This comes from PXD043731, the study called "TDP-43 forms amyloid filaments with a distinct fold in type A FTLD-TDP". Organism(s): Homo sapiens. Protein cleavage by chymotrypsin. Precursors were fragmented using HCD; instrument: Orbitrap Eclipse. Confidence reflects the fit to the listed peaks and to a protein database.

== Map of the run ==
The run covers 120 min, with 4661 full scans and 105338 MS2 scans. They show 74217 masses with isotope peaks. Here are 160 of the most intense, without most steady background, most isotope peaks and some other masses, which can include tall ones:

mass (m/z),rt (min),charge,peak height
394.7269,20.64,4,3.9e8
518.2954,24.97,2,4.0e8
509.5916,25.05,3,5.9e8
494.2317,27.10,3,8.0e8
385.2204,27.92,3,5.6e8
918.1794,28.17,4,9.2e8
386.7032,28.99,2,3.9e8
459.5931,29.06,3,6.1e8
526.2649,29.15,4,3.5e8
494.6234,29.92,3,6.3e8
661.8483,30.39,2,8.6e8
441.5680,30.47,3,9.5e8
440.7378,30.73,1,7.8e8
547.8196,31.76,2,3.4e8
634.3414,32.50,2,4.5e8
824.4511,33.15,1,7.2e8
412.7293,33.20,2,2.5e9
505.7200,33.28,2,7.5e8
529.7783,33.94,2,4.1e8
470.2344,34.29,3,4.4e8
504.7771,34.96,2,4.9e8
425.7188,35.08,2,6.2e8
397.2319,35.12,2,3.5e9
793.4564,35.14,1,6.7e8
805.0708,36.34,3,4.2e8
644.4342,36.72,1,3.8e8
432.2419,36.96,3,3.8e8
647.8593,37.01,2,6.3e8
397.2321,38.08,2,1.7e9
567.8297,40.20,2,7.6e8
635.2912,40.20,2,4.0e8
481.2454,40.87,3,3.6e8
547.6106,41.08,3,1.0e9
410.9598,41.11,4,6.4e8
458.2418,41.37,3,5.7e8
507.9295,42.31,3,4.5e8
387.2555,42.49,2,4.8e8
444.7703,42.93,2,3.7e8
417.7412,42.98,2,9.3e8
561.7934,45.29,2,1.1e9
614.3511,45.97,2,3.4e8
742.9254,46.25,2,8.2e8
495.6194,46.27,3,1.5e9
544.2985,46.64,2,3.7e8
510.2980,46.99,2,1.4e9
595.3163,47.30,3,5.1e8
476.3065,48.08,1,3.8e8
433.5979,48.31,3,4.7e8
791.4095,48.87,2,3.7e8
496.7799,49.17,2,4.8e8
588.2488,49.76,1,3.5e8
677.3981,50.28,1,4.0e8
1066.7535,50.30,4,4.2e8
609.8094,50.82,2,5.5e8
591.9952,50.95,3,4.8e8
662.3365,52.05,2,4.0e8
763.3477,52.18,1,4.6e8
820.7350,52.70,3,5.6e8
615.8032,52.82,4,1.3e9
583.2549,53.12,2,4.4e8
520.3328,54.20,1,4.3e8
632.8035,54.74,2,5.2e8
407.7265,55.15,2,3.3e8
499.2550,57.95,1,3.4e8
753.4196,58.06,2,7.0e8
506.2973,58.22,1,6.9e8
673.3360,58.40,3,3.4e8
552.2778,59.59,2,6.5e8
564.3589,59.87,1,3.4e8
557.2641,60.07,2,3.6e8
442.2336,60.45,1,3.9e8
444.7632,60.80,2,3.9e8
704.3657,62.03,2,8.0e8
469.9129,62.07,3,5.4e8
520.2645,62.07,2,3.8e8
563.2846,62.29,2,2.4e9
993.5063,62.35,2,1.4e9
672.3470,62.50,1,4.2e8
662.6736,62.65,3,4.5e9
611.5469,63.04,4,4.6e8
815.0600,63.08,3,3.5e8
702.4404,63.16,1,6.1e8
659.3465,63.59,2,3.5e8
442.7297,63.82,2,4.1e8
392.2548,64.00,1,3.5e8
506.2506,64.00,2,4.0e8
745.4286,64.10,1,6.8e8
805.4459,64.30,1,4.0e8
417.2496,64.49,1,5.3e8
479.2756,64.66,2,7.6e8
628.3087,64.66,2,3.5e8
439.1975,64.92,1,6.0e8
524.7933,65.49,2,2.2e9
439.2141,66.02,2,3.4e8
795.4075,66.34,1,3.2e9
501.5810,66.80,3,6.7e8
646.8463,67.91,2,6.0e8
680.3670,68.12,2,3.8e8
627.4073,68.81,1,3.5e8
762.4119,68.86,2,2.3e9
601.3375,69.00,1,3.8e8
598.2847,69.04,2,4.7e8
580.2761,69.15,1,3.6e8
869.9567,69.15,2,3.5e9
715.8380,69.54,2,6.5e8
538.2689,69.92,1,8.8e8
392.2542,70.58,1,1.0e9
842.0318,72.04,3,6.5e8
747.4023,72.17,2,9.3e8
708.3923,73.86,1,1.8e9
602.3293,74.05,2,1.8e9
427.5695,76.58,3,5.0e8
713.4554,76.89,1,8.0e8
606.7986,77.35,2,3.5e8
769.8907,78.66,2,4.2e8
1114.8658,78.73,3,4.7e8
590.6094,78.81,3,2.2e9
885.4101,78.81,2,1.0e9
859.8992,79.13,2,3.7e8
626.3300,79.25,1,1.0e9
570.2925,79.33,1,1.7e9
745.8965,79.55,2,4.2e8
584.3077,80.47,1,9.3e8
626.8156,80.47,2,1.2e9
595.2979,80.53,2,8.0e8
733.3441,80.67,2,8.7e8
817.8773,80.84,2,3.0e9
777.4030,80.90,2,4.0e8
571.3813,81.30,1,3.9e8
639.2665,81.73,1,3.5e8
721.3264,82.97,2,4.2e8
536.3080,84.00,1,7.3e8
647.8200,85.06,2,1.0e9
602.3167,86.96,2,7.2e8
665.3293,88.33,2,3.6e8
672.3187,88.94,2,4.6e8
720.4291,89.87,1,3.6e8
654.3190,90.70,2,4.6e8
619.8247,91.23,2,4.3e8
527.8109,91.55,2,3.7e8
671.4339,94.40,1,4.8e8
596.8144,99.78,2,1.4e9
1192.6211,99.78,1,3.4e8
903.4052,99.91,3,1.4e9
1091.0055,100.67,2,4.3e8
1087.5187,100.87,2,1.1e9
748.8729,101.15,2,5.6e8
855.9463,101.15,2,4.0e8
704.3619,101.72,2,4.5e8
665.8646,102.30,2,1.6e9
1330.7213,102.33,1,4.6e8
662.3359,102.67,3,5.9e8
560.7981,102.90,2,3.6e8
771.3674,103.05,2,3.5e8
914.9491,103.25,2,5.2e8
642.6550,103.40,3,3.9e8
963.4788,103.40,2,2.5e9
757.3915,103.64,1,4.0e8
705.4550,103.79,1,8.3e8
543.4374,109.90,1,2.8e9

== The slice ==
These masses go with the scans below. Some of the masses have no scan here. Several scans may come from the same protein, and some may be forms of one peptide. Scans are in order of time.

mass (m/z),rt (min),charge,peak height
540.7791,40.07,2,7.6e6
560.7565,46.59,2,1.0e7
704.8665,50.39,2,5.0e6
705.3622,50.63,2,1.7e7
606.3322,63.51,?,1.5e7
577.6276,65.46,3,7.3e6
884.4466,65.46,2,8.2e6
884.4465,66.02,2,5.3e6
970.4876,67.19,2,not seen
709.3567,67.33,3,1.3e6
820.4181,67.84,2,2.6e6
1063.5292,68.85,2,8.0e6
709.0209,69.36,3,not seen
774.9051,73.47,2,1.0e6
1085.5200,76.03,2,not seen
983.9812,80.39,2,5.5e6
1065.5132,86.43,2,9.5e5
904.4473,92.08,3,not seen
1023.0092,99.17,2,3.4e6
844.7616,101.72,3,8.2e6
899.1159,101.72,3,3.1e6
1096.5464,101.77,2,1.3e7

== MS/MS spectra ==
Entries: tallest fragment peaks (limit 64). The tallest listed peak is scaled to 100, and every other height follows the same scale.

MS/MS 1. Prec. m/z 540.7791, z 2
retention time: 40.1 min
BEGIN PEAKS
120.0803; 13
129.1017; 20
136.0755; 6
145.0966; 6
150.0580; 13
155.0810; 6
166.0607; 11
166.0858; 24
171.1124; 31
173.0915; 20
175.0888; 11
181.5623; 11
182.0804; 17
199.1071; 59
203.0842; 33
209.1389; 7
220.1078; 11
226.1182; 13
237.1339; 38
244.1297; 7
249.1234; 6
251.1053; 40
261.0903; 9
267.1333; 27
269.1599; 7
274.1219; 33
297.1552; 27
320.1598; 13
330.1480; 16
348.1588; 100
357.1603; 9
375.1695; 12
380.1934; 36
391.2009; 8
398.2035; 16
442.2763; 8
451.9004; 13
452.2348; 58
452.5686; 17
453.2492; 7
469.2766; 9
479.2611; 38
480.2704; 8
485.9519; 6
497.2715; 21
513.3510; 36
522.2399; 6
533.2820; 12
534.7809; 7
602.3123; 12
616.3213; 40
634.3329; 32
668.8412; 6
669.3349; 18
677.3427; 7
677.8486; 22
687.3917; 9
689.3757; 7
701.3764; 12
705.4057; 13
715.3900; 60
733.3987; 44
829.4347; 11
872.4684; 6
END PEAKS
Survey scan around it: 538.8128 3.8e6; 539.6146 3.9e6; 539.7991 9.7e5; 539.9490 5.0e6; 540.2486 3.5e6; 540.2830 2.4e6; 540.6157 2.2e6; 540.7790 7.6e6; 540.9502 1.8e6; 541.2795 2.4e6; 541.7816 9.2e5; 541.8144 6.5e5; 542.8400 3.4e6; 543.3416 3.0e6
Peak assignments: y1 at 150.0580, a2 at 209.1389, internal-PGA at 226.1182, b2 at 237.1339, internal-AAT at 244.1297, y2 at 251.1053, internal-PGAA at 297.1552, y3-H2O at 330.1480, y3 at 348.1588, internal-PGAAT at 398.2035, internal-PGAATV at 497.2715, b6 at 533.2820, b7-H2O at 616.3213, b7 at 634.3329, a8 at 705.4057, b8-H2O at 715.3900, b8 at 733.3987
Likeliest peptide: VHPGAATVPTM
Match confidence: 99%
Other possibilities: n/a

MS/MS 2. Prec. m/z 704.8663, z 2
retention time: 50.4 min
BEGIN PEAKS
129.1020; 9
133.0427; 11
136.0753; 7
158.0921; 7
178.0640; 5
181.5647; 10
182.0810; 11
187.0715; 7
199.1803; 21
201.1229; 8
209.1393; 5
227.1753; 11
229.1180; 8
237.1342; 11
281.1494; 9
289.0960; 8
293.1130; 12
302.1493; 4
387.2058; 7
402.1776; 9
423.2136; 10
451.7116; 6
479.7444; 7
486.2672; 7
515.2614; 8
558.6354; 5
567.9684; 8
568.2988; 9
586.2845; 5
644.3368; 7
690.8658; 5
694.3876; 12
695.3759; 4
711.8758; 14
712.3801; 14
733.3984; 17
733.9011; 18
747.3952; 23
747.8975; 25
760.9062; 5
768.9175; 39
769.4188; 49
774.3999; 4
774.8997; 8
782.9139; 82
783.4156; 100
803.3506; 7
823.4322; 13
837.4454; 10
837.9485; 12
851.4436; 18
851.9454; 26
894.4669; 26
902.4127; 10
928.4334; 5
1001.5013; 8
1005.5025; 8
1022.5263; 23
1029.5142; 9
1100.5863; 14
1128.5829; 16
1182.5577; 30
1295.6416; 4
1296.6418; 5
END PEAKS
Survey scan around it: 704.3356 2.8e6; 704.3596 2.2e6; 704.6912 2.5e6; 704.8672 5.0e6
Peak assignments: imm. C(cam) at 133.0427, imm. Y at 136.0753, y1 at 182.0810, a2 at 199.1803, b2 at 227.1753, y2 at 281.1494, b3 at 387.2058, internal-LC[Carbamidomethyl]Q at 402.1776, b8++ at 479.7444, b4 at 515.2614, y6 at 694.3876, y7 at 823.4322, y8 at 894.4669, y9-NH3 at 1005.5025, y9 at 1022.5263, b9 at 1029.5142, a10 at 1100.5863, b10 at 1128.5829, y10 at 1182.5577, y11 at 1295.6416, y11 iso1 at 1296.6418
Likeliest peptide: ILC[Carbamidomethyl]QAESRAVVY
Match confidence: 99%
Other possibilities: n/a

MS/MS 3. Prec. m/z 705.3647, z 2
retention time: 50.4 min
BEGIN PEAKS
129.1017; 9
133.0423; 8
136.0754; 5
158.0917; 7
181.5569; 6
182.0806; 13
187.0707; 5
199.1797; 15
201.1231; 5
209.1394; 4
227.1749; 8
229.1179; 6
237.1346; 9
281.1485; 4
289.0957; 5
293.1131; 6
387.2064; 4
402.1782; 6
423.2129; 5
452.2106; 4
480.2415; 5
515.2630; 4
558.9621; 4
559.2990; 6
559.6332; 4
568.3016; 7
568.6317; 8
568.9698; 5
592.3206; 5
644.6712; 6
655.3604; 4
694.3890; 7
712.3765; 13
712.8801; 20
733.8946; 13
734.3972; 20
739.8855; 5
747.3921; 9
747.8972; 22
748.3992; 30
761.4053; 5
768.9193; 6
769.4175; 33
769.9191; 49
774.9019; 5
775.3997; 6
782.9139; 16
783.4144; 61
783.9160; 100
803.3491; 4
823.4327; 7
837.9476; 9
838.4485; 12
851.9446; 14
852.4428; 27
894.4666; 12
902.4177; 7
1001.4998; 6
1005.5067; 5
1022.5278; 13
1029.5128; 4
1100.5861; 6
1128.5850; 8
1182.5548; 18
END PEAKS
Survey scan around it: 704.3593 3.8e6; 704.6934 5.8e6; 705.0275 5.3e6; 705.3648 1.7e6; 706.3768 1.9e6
Peak assignments: imm. C(cam) at 133.0423, imm. Y at 136.0754, y1 at 182.0806, a2 at 199.1797, b2 at 227.1749, y2 at 281.1485, b3 at 387.2064, b4 at 515.2630, y6 at 694.3890, y7 at 823.4327, y8 at 894.4666, y9-NH3 at 1005.5067, y9 at 1022.5278, b9 at 1029.5128, a10 at 1100.5861, b10 at 1128.5850, y10 at 1182.5548
Likeliest peptide: ILC[Carbamidomethyl]QAESRAVVY isolated at M+1
Match confidence: 99%
Other possibilities: n/a

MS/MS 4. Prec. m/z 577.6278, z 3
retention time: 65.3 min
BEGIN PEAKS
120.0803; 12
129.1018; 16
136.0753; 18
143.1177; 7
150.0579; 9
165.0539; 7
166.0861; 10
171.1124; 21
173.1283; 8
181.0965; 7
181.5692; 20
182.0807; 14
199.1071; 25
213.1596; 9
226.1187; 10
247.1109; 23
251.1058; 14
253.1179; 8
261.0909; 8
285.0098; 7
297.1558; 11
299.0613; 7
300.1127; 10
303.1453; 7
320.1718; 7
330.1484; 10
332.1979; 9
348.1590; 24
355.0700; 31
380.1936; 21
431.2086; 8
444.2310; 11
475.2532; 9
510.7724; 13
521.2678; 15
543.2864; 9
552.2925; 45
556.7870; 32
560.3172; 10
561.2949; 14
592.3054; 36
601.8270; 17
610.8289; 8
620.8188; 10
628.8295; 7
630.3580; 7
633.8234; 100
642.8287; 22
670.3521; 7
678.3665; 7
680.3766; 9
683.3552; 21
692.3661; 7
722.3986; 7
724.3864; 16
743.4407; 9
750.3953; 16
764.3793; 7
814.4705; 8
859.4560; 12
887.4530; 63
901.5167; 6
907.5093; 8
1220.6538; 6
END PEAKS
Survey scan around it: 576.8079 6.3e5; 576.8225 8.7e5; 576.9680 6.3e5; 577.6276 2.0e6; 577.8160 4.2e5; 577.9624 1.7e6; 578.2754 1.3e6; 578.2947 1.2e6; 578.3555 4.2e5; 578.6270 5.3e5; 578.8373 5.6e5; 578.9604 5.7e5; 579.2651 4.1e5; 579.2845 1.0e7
Against scan 1, the neutral mass is about 650.32 Da heavier. The peaks in common include scan 1's y1, y2 and y3. Shifted by that mass: that scan's b2 to 887.4530 (b7 here).
Peak assignments: imm. F at 120.0803, imm. Y at 136.0753, y1 at 150.0579, internal-PT-CO at 171.1124, internal-PT-H2O at 181.0965, internal-PT at 199.1071, internal-PGA at 226.1187, y2 at 251.1058, internal-PGAA at 297.1558, b2-NH3 at 303.1453, b2 at 320.1718, y3-H2O at 330.1484, y3 at 348.1590, b7++ at 444.2310, b9++ at 521.2678, b10++ at 556.7870, b11++ at 592.3054, b12-H2O++ at 633.8234, b12++ at 642.8287, b13-H2O++ at 683.3552, b13++ at 692.3661, a6 at 722.3986, b6 at 750.3953, a7 at 859.4560, b7 at 887.4530
Likeliest peptide: YRPSFVHPGAATVPTM
Match confidence: 99%
Other possibilities: n/a

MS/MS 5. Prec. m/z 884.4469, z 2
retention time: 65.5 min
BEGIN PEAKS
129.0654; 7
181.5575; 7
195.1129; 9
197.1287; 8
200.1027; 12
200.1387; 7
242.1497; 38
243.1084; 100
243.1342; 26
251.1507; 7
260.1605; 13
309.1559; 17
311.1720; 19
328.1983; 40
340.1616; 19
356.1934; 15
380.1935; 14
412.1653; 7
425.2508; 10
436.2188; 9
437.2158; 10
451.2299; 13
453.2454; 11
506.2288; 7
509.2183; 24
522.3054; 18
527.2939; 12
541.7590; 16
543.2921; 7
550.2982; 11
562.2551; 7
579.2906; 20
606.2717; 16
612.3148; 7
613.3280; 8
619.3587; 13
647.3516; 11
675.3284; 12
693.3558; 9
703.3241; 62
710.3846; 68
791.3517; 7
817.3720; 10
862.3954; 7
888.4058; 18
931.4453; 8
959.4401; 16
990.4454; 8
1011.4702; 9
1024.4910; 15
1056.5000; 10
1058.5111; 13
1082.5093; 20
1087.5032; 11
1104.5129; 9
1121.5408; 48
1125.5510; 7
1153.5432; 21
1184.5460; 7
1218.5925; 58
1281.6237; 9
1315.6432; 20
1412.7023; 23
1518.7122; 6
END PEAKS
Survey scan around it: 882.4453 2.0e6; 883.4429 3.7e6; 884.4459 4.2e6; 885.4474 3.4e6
Peak assignments: b2 at 129.0654, internal-PP at 195.1129, internal-AQ at 200.1027, y2-H2O at 242.1497, b3 at 243.1084, y2-NH3 at 243.1342, y2 at 260.1605, internal-PPN at 309.1559, a4 at 328.1983, b4 at 356.1934, internal-PPNA at 380.1935, internal-PPGC[Carbamidomethyl] at 412.1653, a5 at 425.2508, b5-NH3 at 436.2188, internal-PPNAA at 451.2299, b5 at 453.2454, internal-PPPGC[Carbamidomethyl] at 509.2183, a6 at 522.3054, internal-PPPPPG at 543.2921, b6 at 550.2982, internal-PPNAAQ at 579.2906, internal-PPPPGC[Carbamidomethyl] at 606.2717, y6 at 613.3280, a7 at 619.3587, b7 at 647.3516, y7-NH3 at 693.3558, y7 at 710.3846, y10 at 1024.4910, b11 at 1058.5111, y11-NH3 at 1104.5129, y11 at 1121.5408, y12 at 1218.5925, y13 at 1315.6432, y14 at 1412.7023
Likeliest peptide: AGNIPPPPPGC[Carbamidomethyl]PPNAAQL
Match confidence: 99%
Other possibilities: n/a

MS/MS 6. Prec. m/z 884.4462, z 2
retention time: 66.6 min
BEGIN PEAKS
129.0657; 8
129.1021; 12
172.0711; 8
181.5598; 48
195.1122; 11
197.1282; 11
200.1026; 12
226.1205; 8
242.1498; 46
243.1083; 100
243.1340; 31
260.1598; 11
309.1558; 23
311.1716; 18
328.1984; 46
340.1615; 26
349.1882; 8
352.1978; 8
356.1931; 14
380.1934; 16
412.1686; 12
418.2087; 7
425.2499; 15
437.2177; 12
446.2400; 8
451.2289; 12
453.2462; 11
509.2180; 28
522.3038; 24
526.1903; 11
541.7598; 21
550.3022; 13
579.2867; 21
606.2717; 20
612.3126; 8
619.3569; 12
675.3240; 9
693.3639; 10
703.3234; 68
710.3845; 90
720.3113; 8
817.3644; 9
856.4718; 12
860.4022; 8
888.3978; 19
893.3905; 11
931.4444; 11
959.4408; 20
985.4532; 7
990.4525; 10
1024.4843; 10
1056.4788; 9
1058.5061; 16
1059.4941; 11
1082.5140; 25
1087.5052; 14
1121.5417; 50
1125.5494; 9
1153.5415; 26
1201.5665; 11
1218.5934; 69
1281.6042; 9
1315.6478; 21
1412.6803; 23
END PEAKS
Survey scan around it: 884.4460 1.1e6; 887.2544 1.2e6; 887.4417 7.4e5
The same precursor as scan 5. Shared peaks include scan 5's b6, b11, y2, y7, y10, y11, y12 and y13.
Peak assignments: b2 at 129.0657, y2-H2O at 242.1498, b3 at 243.1083, y2-NH3 at 243.1340, y2 at 260.1598, internal-PPN at 309.1558, a4 at 328.1984, internal-PPPG at 349.1882, b4 at 356.1931, internal-PPNA at 380.1934, a5 at 425.2499, internal-PPPPG at 446.2400, internal-PPNAA at 451.2289, b5 at 453.2462, internal-PPPGC[Carbamidomethyl] at 509.2180, a6 at 522.3038, b6 at 550.3022, internal-PPNAAQ at 579.2867, internal-PPPPGC[Carbamidomethyl] at 606.2717, y7-NH3 at 693.3639, y7 at 710.3845, y10 at 1024.4843, b11 at 1058.5061, y11 at 1121.5417, y12-NH3 at 1201.5665, y12 at 1218.5934, y13 at 1315.6478
Likeliest peptide: AGNIPPPPPGC[Carbamidomethyl]PPNAAQL
Match confidence: 99%
Other possibilities: n/a

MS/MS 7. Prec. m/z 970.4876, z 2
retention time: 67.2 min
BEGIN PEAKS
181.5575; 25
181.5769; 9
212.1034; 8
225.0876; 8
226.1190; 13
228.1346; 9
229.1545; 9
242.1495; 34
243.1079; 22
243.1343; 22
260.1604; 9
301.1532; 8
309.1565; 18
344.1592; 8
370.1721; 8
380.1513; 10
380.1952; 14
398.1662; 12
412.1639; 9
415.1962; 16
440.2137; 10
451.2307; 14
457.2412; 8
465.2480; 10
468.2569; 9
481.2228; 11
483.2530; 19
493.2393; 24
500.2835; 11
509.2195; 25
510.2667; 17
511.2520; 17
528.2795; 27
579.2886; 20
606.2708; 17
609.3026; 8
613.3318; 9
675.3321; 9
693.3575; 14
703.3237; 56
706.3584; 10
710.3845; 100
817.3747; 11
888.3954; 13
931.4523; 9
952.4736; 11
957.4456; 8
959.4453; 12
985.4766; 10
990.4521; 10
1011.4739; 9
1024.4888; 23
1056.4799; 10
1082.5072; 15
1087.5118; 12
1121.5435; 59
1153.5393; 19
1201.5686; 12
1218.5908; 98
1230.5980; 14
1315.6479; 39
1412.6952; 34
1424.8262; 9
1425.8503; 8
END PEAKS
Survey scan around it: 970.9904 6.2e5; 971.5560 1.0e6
Against scan 5, the neutral mass is about 172.08 Da heavier. Shared peaks include scan 5's y2, y6, y7, y10, y11, y12, y13 and y14. Moved by the same mass: that scan's b2 to 301.1532 (b4 here), b3 to 415.1962 (b5 here), b4 to 528.2795 (b6 here), b11 to 1230.5980 (b13 here).
Peak assignments: internal-PN at 212.1034, b3-H2O at 226.1190, internal-NI at 228.1346, y2-H2O at 242.1495, internal-AGN at 243.1079, y2-NH3 at 243.1343, y2 at 260.1604, b4 at 301.1532, internal-PPN at 309.1565, internal-TAGN at 344.1592, internal-PPNA at 380.1952, b5-NH3 at 398.1662, internal-PPGC[Carbamidomethyl] at 412.1639, b5 at 415.1962, internal-PPNAA at 451.2307, a6 at 500.2835, internal-PPPGC[Carbamidomethyl] at 509.2195, b6-H2O at 510.2667, b6-NH3 at 511.2520, b6 at 528.2795, internal-PPNAAQ at 579.2886, internal-PPPPGC[Carbamidomethyl] at 606.2708, y6 at 613.3318, y7-NH3 at 693.3575, y7 at 710.3845, y10 at 1024.4888, y11 at 1121.5435, y12-NH3 at 1201.5686, y12 at 1218.5908, b13 at 1230.5980, y13 at 1315.6479, y14 at 1412.6952
Likeliest peptide: ATAGNIPPPPPGC[Carbamidomethyl]PPNAAQL
Match confidence: 99%
Other possibilities: n/a

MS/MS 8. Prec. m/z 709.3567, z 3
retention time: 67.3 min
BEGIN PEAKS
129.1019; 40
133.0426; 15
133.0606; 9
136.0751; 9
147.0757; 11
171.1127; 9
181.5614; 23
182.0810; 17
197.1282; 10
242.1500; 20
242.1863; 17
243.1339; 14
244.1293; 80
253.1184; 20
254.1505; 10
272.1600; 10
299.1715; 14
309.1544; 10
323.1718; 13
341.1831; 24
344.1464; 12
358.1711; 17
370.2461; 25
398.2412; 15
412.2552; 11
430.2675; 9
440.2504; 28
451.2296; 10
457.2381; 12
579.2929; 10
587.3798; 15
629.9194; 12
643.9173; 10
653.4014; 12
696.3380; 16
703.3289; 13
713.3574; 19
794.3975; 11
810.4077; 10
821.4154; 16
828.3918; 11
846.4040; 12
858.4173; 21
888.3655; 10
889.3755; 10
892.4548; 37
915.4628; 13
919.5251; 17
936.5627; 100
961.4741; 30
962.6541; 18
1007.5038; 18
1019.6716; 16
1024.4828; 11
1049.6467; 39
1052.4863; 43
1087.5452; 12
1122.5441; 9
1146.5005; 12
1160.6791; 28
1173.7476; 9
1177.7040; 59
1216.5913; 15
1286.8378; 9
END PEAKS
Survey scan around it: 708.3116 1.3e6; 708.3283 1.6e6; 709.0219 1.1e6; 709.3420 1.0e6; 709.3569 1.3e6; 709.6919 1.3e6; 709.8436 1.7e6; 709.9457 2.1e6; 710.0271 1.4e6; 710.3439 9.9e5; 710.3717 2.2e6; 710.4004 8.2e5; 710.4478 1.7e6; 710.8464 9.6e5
Peak assignments: imm. C(cam) at 133.0426, y2-H2O at 242.1500, y2-NH3 at 243.1339, b5 at 358.1711, b9-NH3 at 696.3380, b9 at 713.3574, b10 at 810.4077, y10 at 1024.4828
Likeliest peptide: GAGATAGNIPPPPPGC[Carbamidomethyl]PPNAAQL isolated at M+1
Match confidence: 60%
Other possibilities: other 40%

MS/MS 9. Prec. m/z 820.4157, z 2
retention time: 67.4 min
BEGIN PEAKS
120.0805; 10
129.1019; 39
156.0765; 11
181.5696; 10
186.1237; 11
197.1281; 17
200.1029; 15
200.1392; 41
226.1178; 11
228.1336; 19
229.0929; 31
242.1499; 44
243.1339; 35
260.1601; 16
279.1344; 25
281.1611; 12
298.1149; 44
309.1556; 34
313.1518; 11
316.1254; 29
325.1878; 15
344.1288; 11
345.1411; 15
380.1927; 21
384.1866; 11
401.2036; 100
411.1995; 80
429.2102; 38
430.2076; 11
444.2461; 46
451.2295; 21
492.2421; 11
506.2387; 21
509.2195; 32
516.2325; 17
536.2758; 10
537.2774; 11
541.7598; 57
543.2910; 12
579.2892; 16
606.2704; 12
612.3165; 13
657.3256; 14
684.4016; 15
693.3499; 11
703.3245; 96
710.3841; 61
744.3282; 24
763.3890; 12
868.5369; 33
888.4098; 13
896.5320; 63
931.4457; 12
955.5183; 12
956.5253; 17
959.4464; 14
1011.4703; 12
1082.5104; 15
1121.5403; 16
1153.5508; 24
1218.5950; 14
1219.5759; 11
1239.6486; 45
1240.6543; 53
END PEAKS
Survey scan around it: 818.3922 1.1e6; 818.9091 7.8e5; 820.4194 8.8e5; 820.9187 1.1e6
Against scan 6, the neutral mass is about 128.06 Da lighter. Recurring here: scan 6's y2, y7, y11 and y12. Moved by the same mass: scan 6's b4 to 228.1336 (b2 here), b5 to 325.1878 (b3 here).
Peak assignments: a2 at 200.1392, b2 at 228.1336, y2-H2O at 242.1499, y2-NH3 at 243.1339, y2 at 260.1601, b3 at 325.1878, y7-NH3 at 693.3499, y7 at 710.3841, y11 at 1121.5403, y12 at 1218.5950
Likeliest peptide: NIPPPPPGC[Carbamidomethyl]PPNAAQL
Match confidence: 90%
Other possibilities: n/a

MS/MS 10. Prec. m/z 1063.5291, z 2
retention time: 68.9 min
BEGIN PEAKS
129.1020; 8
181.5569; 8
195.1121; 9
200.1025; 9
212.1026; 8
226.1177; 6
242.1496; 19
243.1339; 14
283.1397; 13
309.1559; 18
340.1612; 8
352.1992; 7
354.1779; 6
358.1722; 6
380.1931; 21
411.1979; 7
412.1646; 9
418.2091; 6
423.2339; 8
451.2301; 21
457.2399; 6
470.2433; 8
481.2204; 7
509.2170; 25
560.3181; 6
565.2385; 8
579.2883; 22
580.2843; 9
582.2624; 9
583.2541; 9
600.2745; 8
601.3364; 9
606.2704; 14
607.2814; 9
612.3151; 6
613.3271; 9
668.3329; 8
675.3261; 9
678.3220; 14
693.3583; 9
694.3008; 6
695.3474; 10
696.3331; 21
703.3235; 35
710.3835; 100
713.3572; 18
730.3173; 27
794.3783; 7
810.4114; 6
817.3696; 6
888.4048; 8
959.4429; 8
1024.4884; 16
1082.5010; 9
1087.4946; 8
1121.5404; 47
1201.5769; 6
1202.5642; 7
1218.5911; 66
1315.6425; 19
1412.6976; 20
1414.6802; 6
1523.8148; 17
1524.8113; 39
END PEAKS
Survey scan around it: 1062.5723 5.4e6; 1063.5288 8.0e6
Peak assignments: internal-PP at 195.1121, internal-AQ at 200.1025, internal-PN at 212.1026, y2-H2O at 242.1496, y2-NH3 at 243.1339, internal-PNA at 283.1397, internal-PPN at 309.1559, b5-H2O at 340.1612, internal-PNAA at 354.1779, b5 at 358.1722, internal-PPNA at 380.1931, b6-H2O at 411.1979, internal-PPGC[Carbamidomethyl] at 412.1646, internal-PPNAA at 451.2301, internal-PPPGC[Carbamidomethyl] at 509.2170, internal-PPNAAQ at 579.2883, b8-H2O at 582.2624, b8 at 600.2745, internal-PPPPGC[Carbamidomethyl] at 606.2704, y6 at 613.3271, y7-NH3 at 693.3583, b9-H2O at 695.3474, b9-NH3 at 696.3331, y7 at 710.3835, b9 at 713.3572, b10 at 810.4114, y10 at 1024.4884, y11 at 1121.5404, y12-NH3 at 1201.5769, y12 at 1218.5911, y13 at 1315.6425, y14 at 1412.6976
Likeliest peptide: GAGATAGNIPPPPPGC[Carbamidomethyl]PPNAAQL isolated at M+1
Match confidence: 90%
Other possibilities: n/a

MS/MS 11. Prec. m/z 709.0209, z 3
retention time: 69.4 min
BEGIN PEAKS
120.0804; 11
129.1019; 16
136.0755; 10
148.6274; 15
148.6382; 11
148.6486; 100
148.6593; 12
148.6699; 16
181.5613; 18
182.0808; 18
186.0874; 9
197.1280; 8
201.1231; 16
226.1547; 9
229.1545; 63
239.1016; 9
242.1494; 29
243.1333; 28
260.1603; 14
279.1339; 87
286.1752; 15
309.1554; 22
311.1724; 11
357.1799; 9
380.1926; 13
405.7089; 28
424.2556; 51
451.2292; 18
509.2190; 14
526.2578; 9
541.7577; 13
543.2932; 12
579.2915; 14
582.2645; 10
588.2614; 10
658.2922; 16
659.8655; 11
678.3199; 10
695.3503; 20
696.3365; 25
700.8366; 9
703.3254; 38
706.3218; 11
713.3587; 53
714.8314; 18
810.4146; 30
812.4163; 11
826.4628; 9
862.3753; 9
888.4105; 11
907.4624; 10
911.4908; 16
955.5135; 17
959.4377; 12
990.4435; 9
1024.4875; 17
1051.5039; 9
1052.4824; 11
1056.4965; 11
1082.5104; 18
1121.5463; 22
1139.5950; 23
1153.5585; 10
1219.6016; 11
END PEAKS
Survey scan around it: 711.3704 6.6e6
Compared with scan 7, the neutral mass is about 185.08 Da heavier. The peaks in common include scan 7's y2, y10 and y11. Moved by the same mass: scan 7's b6 to 713.3587 (b9 here).
Peak assignments: b3 at 186.0874, y2-H2O at 242.1494, y2-NH3 at 243.1333, y2 at 260.1603, b8-H2O at 582.2645, b9-H2O at 695.3503, b9-NH3 at 696.3365, b9 at 713.3587, b10 at 810.4146, b11 at 907.4624, y10 at 1024.4875, y11 at 1121.5463
Likeliest peptide: GAGATAGNIPPPPPGC[Carbamidomethyl]PPNAAQL
Match confidence: 90%
Other possibilities: n/a

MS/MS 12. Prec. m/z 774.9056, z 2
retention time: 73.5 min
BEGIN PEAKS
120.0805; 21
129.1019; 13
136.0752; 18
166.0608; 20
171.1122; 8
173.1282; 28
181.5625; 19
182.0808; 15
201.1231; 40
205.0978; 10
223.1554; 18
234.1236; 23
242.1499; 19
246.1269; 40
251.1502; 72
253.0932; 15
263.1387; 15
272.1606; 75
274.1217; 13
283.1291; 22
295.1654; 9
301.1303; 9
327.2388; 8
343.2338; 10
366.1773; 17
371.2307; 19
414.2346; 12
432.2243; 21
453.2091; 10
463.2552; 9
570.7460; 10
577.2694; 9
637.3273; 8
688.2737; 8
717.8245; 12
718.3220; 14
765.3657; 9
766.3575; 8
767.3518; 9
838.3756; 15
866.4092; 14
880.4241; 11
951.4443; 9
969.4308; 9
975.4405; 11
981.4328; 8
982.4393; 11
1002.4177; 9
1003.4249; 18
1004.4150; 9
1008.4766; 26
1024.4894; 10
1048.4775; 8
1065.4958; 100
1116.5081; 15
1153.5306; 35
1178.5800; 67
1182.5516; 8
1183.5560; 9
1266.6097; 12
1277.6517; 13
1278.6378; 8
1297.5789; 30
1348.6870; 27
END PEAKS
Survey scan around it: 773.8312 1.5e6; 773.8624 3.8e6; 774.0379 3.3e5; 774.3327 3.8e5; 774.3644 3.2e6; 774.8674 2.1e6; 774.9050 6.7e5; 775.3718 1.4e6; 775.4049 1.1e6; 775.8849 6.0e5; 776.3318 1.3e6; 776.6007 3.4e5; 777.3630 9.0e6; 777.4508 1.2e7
Peak assignments: imm. F at 120.0805, a2 at 173.1282, b2 at 201.1231, y2-H2O at 205.0978, b3 at 272.1606, a4 at 343.2338, b4 at 371.2307, y7 at 838.3756, y8 at 951.4443, y9 at 1008.4766, y10-NH3 at 1048.4775, y10 at 1065.4958, y11 at 1178.5800, y12 at 1277.6517, y13 at 1348.6870
Likeliest peptide: TVAVIGGISREDQGF
Match confidence: 99%
Other possibilities: n/a

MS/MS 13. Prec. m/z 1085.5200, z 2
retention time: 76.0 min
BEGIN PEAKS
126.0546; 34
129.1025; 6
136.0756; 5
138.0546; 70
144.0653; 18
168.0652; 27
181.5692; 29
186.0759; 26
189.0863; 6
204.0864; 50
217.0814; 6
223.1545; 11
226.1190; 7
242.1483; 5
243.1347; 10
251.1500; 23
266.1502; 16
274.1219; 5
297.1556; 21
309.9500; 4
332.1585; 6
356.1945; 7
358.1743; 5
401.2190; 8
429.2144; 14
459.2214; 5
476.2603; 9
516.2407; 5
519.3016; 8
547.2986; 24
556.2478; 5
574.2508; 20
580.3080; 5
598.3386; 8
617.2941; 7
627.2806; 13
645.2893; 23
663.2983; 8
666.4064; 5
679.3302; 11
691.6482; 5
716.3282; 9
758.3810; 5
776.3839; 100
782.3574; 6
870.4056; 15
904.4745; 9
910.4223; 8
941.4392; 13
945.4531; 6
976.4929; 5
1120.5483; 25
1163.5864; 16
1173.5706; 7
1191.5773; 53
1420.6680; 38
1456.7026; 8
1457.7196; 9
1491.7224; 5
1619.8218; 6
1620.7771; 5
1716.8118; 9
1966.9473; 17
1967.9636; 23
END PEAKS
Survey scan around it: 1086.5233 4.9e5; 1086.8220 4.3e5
Peak assignments: imm. Y at 136.0756, ox HexNAc fragment at 138.0546, ox HexNAc fragment at 144.0653, ox HexNAc-2H2O at 168.0652, ox HexNAc-H2O at 186.0759, internal-TD-CO at 189.0863, ox HexNAc at 204.0864, internal-TD at 217.0814, a2 at 223.1545, internal-PQ at 226.1190, y2-H2O at 243.1347, b2 at 251.1500, internal-APP at 266.1502, internal-PQA at 297.1556, internal-PAY at 332.1585, internal-PPY at 358.1743, internal-APPY at 429.2144, internal-PPYT at 459.2214, b4 at 476.2603, a5 at 519.3016, b5 at 547.2986, internal-PPYTD at 574.2508, internal-PPYTDA at 645.2893, y6 at 679.3302, y7-H2O at 758.3810, y7 at 776.3839, b8 at 904.4745, b10 at 1120.5483, a11 at 1163.5864, b11-H2O at 1173.5706, b11 at 1191.5773, y13 at 1420.6680, b14 at 1456.7026, y14 at 1491.7224, y16 at 1716.8118, Y0 at 1966.9473, Y0 iso1 at 1967.9636
Likeliest peptide: HLPQAPPYTDAPPAYSEL, carrying O-linked sugar of composition HexNAc1 (+203.079 Da) at an undetermined site
Match confidence: 90%
Other possibilities: n/a

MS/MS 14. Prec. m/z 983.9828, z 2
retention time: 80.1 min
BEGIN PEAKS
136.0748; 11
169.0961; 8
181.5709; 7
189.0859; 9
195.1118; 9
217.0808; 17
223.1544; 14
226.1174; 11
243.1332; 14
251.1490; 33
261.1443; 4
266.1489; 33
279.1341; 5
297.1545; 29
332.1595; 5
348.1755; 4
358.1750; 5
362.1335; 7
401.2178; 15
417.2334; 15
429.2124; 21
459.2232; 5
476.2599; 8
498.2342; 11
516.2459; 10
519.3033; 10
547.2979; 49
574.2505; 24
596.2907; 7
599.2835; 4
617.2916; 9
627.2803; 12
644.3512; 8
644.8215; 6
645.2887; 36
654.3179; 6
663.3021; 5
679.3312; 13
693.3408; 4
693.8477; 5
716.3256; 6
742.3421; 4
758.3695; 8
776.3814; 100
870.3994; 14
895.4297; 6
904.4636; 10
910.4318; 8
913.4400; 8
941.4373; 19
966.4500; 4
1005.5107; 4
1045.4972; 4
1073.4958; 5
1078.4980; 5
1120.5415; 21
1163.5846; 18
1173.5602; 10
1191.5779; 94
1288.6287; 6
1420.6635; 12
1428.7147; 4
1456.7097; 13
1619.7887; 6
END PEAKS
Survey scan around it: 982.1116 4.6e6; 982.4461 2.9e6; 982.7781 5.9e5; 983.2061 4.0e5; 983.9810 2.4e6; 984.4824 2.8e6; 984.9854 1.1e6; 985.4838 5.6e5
Peak assignments: imm. Y at 136.0748, internal-AP at 169.0961, internal-TD-CO at 189.0859, internal-PP at 195.1118, internal-TD at 217.0808, a2 at 223.1544, internal-PQ at 226.1174, y2-H2O at 243.1332, b2 at 251.1490, y2 at 261.1443, internal-APP at 266.1489, internal-PQA at 297.1545, internal-PAY at 332.1595, y3 at 348.1755, internal-PPY at 358.1750, internal-APPY at 429.2124, internal-PPYT at 459.2232, b4 at 476.2599, internal-PPAYS at 516.2459, a5 at 519.3033, b5 at 547.2979, internal-PPYTD at 574.2505, b11++ at 596.2907, b6 at 644.3512, b12++ at 644.8215, internal-PPYTDA at 645.2887, y6 at 679.3312, b13++ at 693.3408, b13++ iso1 at 693.8477, y7-H2O at 758.3695, y7 at 776.3814, b8 at 904.4636, b9 at 1005.5107, b10 at 1120.5415, a11 at 1163.5846, b11-H2O at 1173.5602, b11 at 1191.5779, b12 at 1288.6287, y13 at 1420.6635, b14 at 1456.7097, b15 at 1619.7887
Likeliest peptide: HLPQAPPYTDAPPAYSEL
Match confidence: 99%
Other possibilities: n/a

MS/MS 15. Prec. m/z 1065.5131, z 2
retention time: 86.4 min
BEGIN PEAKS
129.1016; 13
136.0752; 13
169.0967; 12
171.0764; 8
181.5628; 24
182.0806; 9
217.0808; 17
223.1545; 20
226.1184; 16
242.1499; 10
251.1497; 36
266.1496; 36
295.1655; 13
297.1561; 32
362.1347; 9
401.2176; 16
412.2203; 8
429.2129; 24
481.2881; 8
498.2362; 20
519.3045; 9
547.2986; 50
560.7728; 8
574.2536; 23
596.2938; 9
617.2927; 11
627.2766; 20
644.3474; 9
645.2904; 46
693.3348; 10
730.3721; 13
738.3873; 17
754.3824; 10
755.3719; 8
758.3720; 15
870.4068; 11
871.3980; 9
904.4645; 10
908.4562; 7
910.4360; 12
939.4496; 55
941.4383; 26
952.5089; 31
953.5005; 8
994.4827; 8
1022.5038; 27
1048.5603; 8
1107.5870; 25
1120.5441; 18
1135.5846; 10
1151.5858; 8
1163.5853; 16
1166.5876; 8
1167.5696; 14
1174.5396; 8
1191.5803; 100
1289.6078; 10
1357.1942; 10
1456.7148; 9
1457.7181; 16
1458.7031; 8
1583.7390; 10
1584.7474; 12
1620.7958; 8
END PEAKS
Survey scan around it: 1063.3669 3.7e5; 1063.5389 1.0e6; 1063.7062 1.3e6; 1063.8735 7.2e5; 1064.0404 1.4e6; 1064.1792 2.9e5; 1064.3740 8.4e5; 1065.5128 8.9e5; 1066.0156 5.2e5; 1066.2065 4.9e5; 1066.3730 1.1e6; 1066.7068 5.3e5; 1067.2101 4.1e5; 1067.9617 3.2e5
Compared with scan 14, this peptide measures about 163.06 Da heavier. The peaks in common include scan 14's b5, b6, b8, b10, b11, b11++, b13++ and b14. Shifted by that mass: that scan's y7 to 939.4496 (y8 here), y13 to 1583.7390 (y14 here).
Peak assignments: imm. Y at 136.0752, y1 at 182.0806, a2 at 223.1545, b2 at 251.1497, internal-APP at 266.1496, y2 at 295.1655, internal-PQA at 297.1561, internal-APPY at 429.2129, a5 at 519.3045, b5 at 547.2986, b10++ at 560.7728, internal-PPYTD at 574.2536, b11++ at 596.2938, b6 at 644.3474, internal-PPYTDA at 645.2904, b13++ at 693.3348, b8 at 904.4645, y8 at 939.4496, b10 at 1120.5441, a11 at 1163.5853, b11-NH3 at 1174.5396, b11 at 1191.5803, b14 at 1456.7148, y14 at 1583.7390, y14 iso1 at 1584.7474
Likeliest peptide: HLPQAPPYTDAPPAYSELY
Match confidence: 99%
Other possibilities: n/a

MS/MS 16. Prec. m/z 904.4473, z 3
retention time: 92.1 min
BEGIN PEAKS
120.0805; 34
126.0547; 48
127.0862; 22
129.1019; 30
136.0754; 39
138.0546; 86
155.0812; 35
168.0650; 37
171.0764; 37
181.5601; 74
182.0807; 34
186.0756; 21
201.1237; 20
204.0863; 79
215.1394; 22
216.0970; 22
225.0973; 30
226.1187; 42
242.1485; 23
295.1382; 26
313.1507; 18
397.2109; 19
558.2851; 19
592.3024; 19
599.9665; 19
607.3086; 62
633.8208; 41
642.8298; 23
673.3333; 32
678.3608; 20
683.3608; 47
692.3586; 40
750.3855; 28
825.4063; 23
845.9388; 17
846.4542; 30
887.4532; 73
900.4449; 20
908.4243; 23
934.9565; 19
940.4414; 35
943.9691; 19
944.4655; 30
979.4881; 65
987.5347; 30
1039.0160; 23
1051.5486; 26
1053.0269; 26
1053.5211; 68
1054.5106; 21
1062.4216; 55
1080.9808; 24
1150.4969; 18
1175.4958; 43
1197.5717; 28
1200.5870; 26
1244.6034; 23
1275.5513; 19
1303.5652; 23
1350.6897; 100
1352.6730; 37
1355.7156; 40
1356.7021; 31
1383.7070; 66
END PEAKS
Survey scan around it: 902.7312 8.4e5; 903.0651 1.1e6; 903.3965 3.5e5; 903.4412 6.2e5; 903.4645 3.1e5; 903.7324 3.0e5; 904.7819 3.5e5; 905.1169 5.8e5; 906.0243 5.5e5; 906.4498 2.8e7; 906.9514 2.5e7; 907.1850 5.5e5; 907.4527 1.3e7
Compared with scan 4, the neutral mass is about 980.46 Da heavier. Shared peaks include that scan's b6, b7, b11++, b12++ and b13++.
Peak assignments: imm. F at 120.0805, imm. Y at 136.0754, y1 at 182.0807, internal-GAS at 216.0970, internal-PGA at 226.1187, internal-PGAS at 313.1507, b11++ at 592.3024, y6 at 607.3086, b12-H2O++ at 633.8208, b12++ at 642.8298, b13-H2O++ at 683.3608, b13++ at 692.3586, b6 at 750.3855, y8 at 825.4063, b7 at 887.4532, b18-H2O++ at 934.9565, b18++ at 943.9691, b18++ iso1 at 944.4655, b19++ at 979.4881, b20++ at 1053.0269, b24-NH3++ at 1200.5870, a13 at 1355.7156, b13 at 1383.7070
Likeliest peptide: YRPSFVHPGAATVPTM[Oxidation]SAAFPGASLY
Match confidence: 90%
Other possibilities: n/a

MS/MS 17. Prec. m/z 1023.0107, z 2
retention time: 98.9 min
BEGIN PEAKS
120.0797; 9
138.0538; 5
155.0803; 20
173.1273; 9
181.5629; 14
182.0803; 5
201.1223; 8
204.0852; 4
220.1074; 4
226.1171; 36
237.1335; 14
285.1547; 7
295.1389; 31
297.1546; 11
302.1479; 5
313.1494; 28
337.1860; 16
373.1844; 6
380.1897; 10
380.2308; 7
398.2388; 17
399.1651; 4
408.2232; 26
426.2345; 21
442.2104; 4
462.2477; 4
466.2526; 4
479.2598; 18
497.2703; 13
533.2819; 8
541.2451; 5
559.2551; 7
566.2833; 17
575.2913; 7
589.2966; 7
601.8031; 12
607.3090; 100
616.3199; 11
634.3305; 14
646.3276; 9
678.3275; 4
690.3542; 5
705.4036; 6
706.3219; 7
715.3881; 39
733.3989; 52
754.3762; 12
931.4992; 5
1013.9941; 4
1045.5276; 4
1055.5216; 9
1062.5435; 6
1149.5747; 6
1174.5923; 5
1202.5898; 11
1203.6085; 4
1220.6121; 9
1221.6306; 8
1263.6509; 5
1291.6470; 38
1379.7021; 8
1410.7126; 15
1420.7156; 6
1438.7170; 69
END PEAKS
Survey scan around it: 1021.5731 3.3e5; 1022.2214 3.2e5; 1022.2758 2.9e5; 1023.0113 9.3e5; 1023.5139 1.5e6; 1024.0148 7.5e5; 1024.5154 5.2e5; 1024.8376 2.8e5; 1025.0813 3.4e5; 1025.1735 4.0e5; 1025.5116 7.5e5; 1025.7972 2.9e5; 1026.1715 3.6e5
Compared with scan 1, this peptide measures about 964.46 Da heavier. The peaks in common include scan 1's b2, b6, b7 and b8.
Peak assignments: imm. F at 120.0797, internal-PG at 155.0803, internal-TV-CO at 173.1273, y1 at 182.0803, internal-TV at 201.1223, internal-PGA at 226.1171, b2 at 237.1335, internal-PGAA at 297.1546, internal-FPG at 302.1479, internal-PGAS at 313.1494, internal-AFPG at 373.1844, internal-PGASL at 426.2345, b5 at 462.2477, b10++ at 466.2526, internal-PGAATV at 497.2703, b6 at 533.2819, internal-PTMSAA at 559.2551, b12-H2O++ at 566.2833, b12++ at 575.2913, y6-H2O at 589.2966, b13-H2O++ at 601.8031, y6 at 607.3090, b7-H2O at 616.3199, b7 at 634.3305, b14++ at 646.3276, a8 at 705.4036, b8-H2O at 715.3881, b8 at 733.3989, y7 at 754.3762, b10 at 931.4992, b11 at 1062.5435, b12 at 1149.5747, b13-H2O at 1202.5898, b13 at 1220.6121, a14 at 1263.6509, b14 at 1291.6470, a15 at 1410.7126, b15-H2O at 1420.7156, b15 at 1438.7170
Likeliest peptide: VHPGAATVPTMSAAFPGASLY
Match confidence: 99%
Other possibilities: n/a

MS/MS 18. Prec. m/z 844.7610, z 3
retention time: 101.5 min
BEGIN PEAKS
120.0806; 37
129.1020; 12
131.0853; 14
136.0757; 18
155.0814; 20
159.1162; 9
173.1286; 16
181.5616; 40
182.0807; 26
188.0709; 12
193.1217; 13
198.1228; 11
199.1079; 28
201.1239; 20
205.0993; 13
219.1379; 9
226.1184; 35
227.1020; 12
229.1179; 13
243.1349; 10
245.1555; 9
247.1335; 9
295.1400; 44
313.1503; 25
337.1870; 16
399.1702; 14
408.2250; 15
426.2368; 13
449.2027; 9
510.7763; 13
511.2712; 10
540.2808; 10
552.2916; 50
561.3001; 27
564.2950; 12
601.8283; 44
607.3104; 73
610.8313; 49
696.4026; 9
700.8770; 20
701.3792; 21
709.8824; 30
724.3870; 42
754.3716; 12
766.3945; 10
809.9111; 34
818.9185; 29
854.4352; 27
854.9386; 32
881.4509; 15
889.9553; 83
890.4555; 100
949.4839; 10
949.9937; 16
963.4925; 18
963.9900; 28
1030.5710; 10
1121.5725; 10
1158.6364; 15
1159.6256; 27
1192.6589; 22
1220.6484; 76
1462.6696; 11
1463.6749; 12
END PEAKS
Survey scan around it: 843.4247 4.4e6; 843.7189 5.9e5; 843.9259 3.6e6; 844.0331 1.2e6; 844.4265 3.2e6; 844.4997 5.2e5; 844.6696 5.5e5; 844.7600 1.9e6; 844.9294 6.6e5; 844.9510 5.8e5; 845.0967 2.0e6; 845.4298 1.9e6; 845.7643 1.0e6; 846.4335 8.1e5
Compared with scan 17, this peptide measures about 487.25 Da heavier. Recurring here: scan 17's y1, y6 and y7. Moved by the same mass, divided by the ion's charge: scan 17's b2 to 724.3870 (b6 here), b5 to 949.4839 (b9 here), b7 to 1121.5725 (b11 here), b8 to 1220.6484 (b12 here), b10++ to 709.8824 (b14++ here).
Peak assignments: imm. F at 120.0806, imm. Y at 136.0757, internal-PG at 155.0814, internal-TV-CO at 173.1286, y1 at 182.0807, internal-PT at 199.1079, internal-TV at 201.1239, internal-PGA at 226.1184, internal-PGAS at 313.1503, internal-PGASL at 426.2368, b10++ at 510.7763, b11-H2O++ at 552.2916, b11++ at 561.3001, b12-H2O++ at 601.8283, y6 at 607.3104, b12++ at 610.8313, b14-H2O++ at 700.8770, b14-NH3++ at 701.3792, b14++ at 709.8824, b6 at 724.3870, y7 at 754.3716, b15-H2O++ at 766.3945, b16-H2O++ at 809.9111, b16++ at 818.9185, b17++ at 854.4352, b17++ iso1 at 854.9386, b18-NH3++ at 881.4509, b18++ at 889.9553, b18++ iso1 at 890.4555, b9 at 949.4839, b19++ at 963.4925, b19++ iso1 at 963.9900, b11 at 1121.5725, a12 at 1192.6589, b12 at 1220.6484
Likeliest peptide: RPSFVHPGAATVPTMSAAFPGASLY
Match confidence: 90%
Other possibilities: n/a

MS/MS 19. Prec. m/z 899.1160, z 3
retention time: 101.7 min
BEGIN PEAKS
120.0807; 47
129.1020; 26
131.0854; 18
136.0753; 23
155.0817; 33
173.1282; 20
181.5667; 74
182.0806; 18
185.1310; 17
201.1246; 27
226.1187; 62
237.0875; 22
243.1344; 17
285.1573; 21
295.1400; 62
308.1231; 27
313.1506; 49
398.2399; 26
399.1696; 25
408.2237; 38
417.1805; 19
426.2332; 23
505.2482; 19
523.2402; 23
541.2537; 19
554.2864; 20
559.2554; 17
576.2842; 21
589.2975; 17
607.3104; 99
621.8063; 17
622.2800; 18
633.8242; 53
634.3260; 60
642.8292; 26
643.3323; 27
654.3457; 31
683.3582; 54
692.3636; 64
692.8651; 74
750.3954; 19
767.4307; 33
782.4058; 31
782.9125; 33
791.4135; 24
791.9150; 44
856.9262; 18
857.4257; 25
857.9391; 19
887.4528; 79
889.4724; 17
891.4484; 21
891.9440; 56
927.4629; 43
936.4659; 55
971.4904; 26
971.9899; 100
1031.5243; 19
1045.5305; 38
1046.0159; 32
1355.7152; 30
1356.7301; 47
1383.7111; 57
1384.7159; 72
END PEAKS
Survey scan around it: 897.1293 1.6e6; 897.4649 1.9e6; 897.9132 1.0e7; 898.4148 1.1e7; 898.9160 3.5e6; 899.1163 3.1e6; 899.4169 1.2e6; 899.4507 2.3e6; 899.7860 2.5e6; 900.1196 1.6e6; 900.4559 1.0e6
Compared with scan 16, this peptide measures about 15.99 Da lighter. Recurring here: that scan's b6, b7, b12++, b13, b13++, y1 and y6. Moved by the same mass, divided by the ion's charge: that scan's b19++ to 971.4904.
Peak assignments: imm. F at 120.0807, imm. Y at 136.0753, y1 at 182.0806, internal-PGA at 226.1187, internal-PGAS at 313.1506, internal-PTMS at 417.1805, internal-PGASL at 426.2332, internal-PTMSAA at 559.2554, y6-H2O at 589.2975, y6 at 607.3104, b12-H2O++ at 633.8242, b12-H2O++ iso1 at 634.3260, b12++ at 642.8292, b12++ iso1 at 643.3323, b13-H2O++ at 683.3582, b13++ at 692.3636, b13++ iso1 at 692.8651, b6 at 750.3954, b15-H2O++ at 782.4058, b15-H2O++ iso1 at 782.9125, b15++ at 791.4135, b15++ iso1 at 791.9150, b16++ at 856.9262, b16++ iso1 at 857.4257, b7 at 887.4528, b17-H2O++ at 891.4484, b17-NH3++ at 891.9440, b18-NH3++ at 927.4629, b19++ at 971.4904, a13 at 1355.7152, a13 iso1 at 1356.7301, b13 at 1383.7111, b13 iso1 at 1384.7159
Likeliest peptide: YRPSFVHPGAATVPTMSAAFPGASLY
Match confidence: 90%
Other possibilities: n/a

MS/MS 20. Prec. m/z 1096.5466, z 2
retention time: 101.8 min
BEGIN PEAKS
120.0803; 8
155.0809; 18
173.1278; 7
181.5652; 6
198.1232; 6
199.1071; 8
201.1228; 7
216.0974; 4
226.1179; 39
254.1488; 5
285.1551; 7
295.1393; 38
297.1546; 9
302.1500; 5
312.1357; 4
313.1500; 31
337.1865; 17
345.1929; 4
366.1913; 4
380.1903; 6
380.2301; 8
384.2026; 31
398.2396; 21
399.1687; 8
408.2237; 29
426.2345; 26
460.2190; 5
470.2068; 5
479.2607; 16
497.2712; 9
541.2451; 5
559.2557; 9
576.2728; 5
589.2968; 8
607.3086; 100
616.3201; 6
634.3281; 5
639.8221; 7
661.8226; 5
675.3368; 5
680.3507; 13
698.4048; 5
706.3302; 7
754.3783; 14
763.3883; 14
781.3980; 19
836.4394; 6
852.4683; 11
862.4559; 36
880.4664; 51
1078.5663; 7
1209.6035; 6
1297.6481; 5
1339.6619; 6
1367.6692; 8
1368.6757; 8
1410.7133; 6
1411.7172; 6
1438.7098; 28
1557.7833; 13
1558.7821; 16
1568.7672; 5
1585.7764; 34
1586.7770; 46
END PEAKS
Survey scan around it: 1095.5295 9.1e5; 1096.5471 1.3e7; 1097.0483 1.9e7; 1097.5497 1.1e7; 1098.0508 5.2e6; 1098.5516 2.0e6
Relative to scan 17, this peptide measures about 147.07 Da heavier. The peaks in common include scan 17's y6 and y7. Shifted by that mass: scan 17's b2 to 384.2026 (b3 here), b6 to 680.3507 (b7 here), b7 to 781.3980 (b8 here), b8 to 880.4664 (b9 here), b10 to 1078.5663 (b11 here).
Peak assignments: imm. F at 120.0803, internal-PG at 155.0809, internal-TV-CO at 173.1278, internal-PT at 199.1071, internal-TV at 201.1228, internal-GAS at 216.0974, internal-PGA at 226.1179, internal-PGAA at 297.1546, internal-FPG at 302.1500, internal-PGAS at 313.1500, b3-H2O at 366.1913, b3 at 384.2026, internal-PGASL at 426.2345, internal-PGAATV at 497.2712, internal-PTMSAA at 559.2557, y6-H2O at 589.2968, y6 at 607.3086, b13-H2O++ at 639.8221, b14-H2O++ at 675.3368, b7 at 680.3507, y7 at 754.3783, b8-H2O at 763.3883, b8 at 781.3980, a9 at 852.4683, b9-H2O at 862.4559, b9 at 880.4664, b11 at 1078.5663, b12 at 1209.6035, b14 at 1367.6692, b14 iso1 at 1368.6757, a15 at 1410.7133, a15 iso1 at 1411.7172, b15 at 1438.7098, a16 at 1557.7833, a16 iso1 at 1558.7821, b16 at 1585.7764, b16 iso1 at 1586.7770
Likeliest peptide: FVHPGAATVPTMSAAFPGASLY
Match confidence: 90%
Other possibilities: n/a

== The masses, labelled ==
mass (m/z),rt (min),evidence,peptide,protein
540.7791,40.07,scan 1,VHPGAATVPTM,DAZAP2
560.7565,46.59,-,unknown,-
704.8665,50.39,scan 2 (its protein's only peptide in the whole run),ILC[Carbamidomethyl]QAESRAVVY,TRAPPC10 (rests on one peptide)
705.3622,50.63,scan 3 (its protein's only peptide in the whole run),ILC[Carbamidomethyl]QAESRAVVY isolated at M+1,TRAPPC10 (rests on one peptide)
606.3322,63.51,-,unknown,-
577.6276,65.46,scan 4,YRPSFVHPGAATVPTM,DAZAP2
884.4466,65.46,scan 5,AGNIPPPPPGC[Carbamidomethyl]PPNAAQL,DAZAP2
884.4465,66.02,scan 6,AGNIPPPPPGC[Carbamidomethyl]PPNAAQL,DAZAP2
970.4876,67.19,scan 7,ATAGNIPPPPPGC[Carbamidomethyl]PPNAAQL,DAZAP2
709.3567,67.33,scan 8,GAGATAGNIPPPPPGC[Carbamidomethyl]PPNAAQL isolated at M+1 (uncertain),"DAZAP2, if the peptide is right"
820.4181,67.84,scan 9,NIPPPPPGC[Carbamidomethyl]PPNAAQL,DAZAP2
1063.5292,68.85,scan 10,GAGATAGNIPPPPPGC[Carbamidomethyl]PPNAAQL isolated at M+1,DAZAP2
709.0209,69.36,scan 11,GAGATAGNIPPPPPGC[Carbamidomethyl]PPNAAQL,DAZAP2
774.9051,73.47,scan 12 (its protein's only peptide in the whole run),TVAVIGGISREDQGF,DDX23 (rests on one peptide)
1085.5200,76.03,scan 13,HLPQAPPYTDAPPAYSEL with O-linked sugar of composition HexNAc1 (+203.079 Da); the site is not settled,DAZAP2
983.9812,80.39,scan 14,HLPQAPPYTDAPPAYSEL,DAZAP2
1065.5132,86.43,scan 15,HLPQAPPYTDAPPAYSELY,DAZAP2
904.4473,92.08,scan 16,YRPSFVHPGAATVPTM[Oxidation]SAAFPGASLY,DAZAP2
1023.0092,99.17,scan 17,VHPGAATVPTMSAAFPGASLY,DAZAP2
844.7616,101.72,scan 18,RPSFVHPGAATVPTMSAAFPGASLY,DAZAP2
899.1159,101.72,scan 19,YRPSFVHPGAATVPTMSAAFPGASLY,DAZAP2
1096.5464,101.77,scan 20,FVHPGAATVPTMSAAFPGASLY,DAZAP2

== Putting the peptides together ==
- Scans 1, 4, 5, 6, 7, 9, 10, 11, 13, 14, 15, 16, 17, 18, 19 and 20: 12 peptides of DAZ-associated protein 2 (DAZAP2, Q15038). These scans cover residues 28-71 and 117-139 of its 168 residues. Scan 8 may belong here too.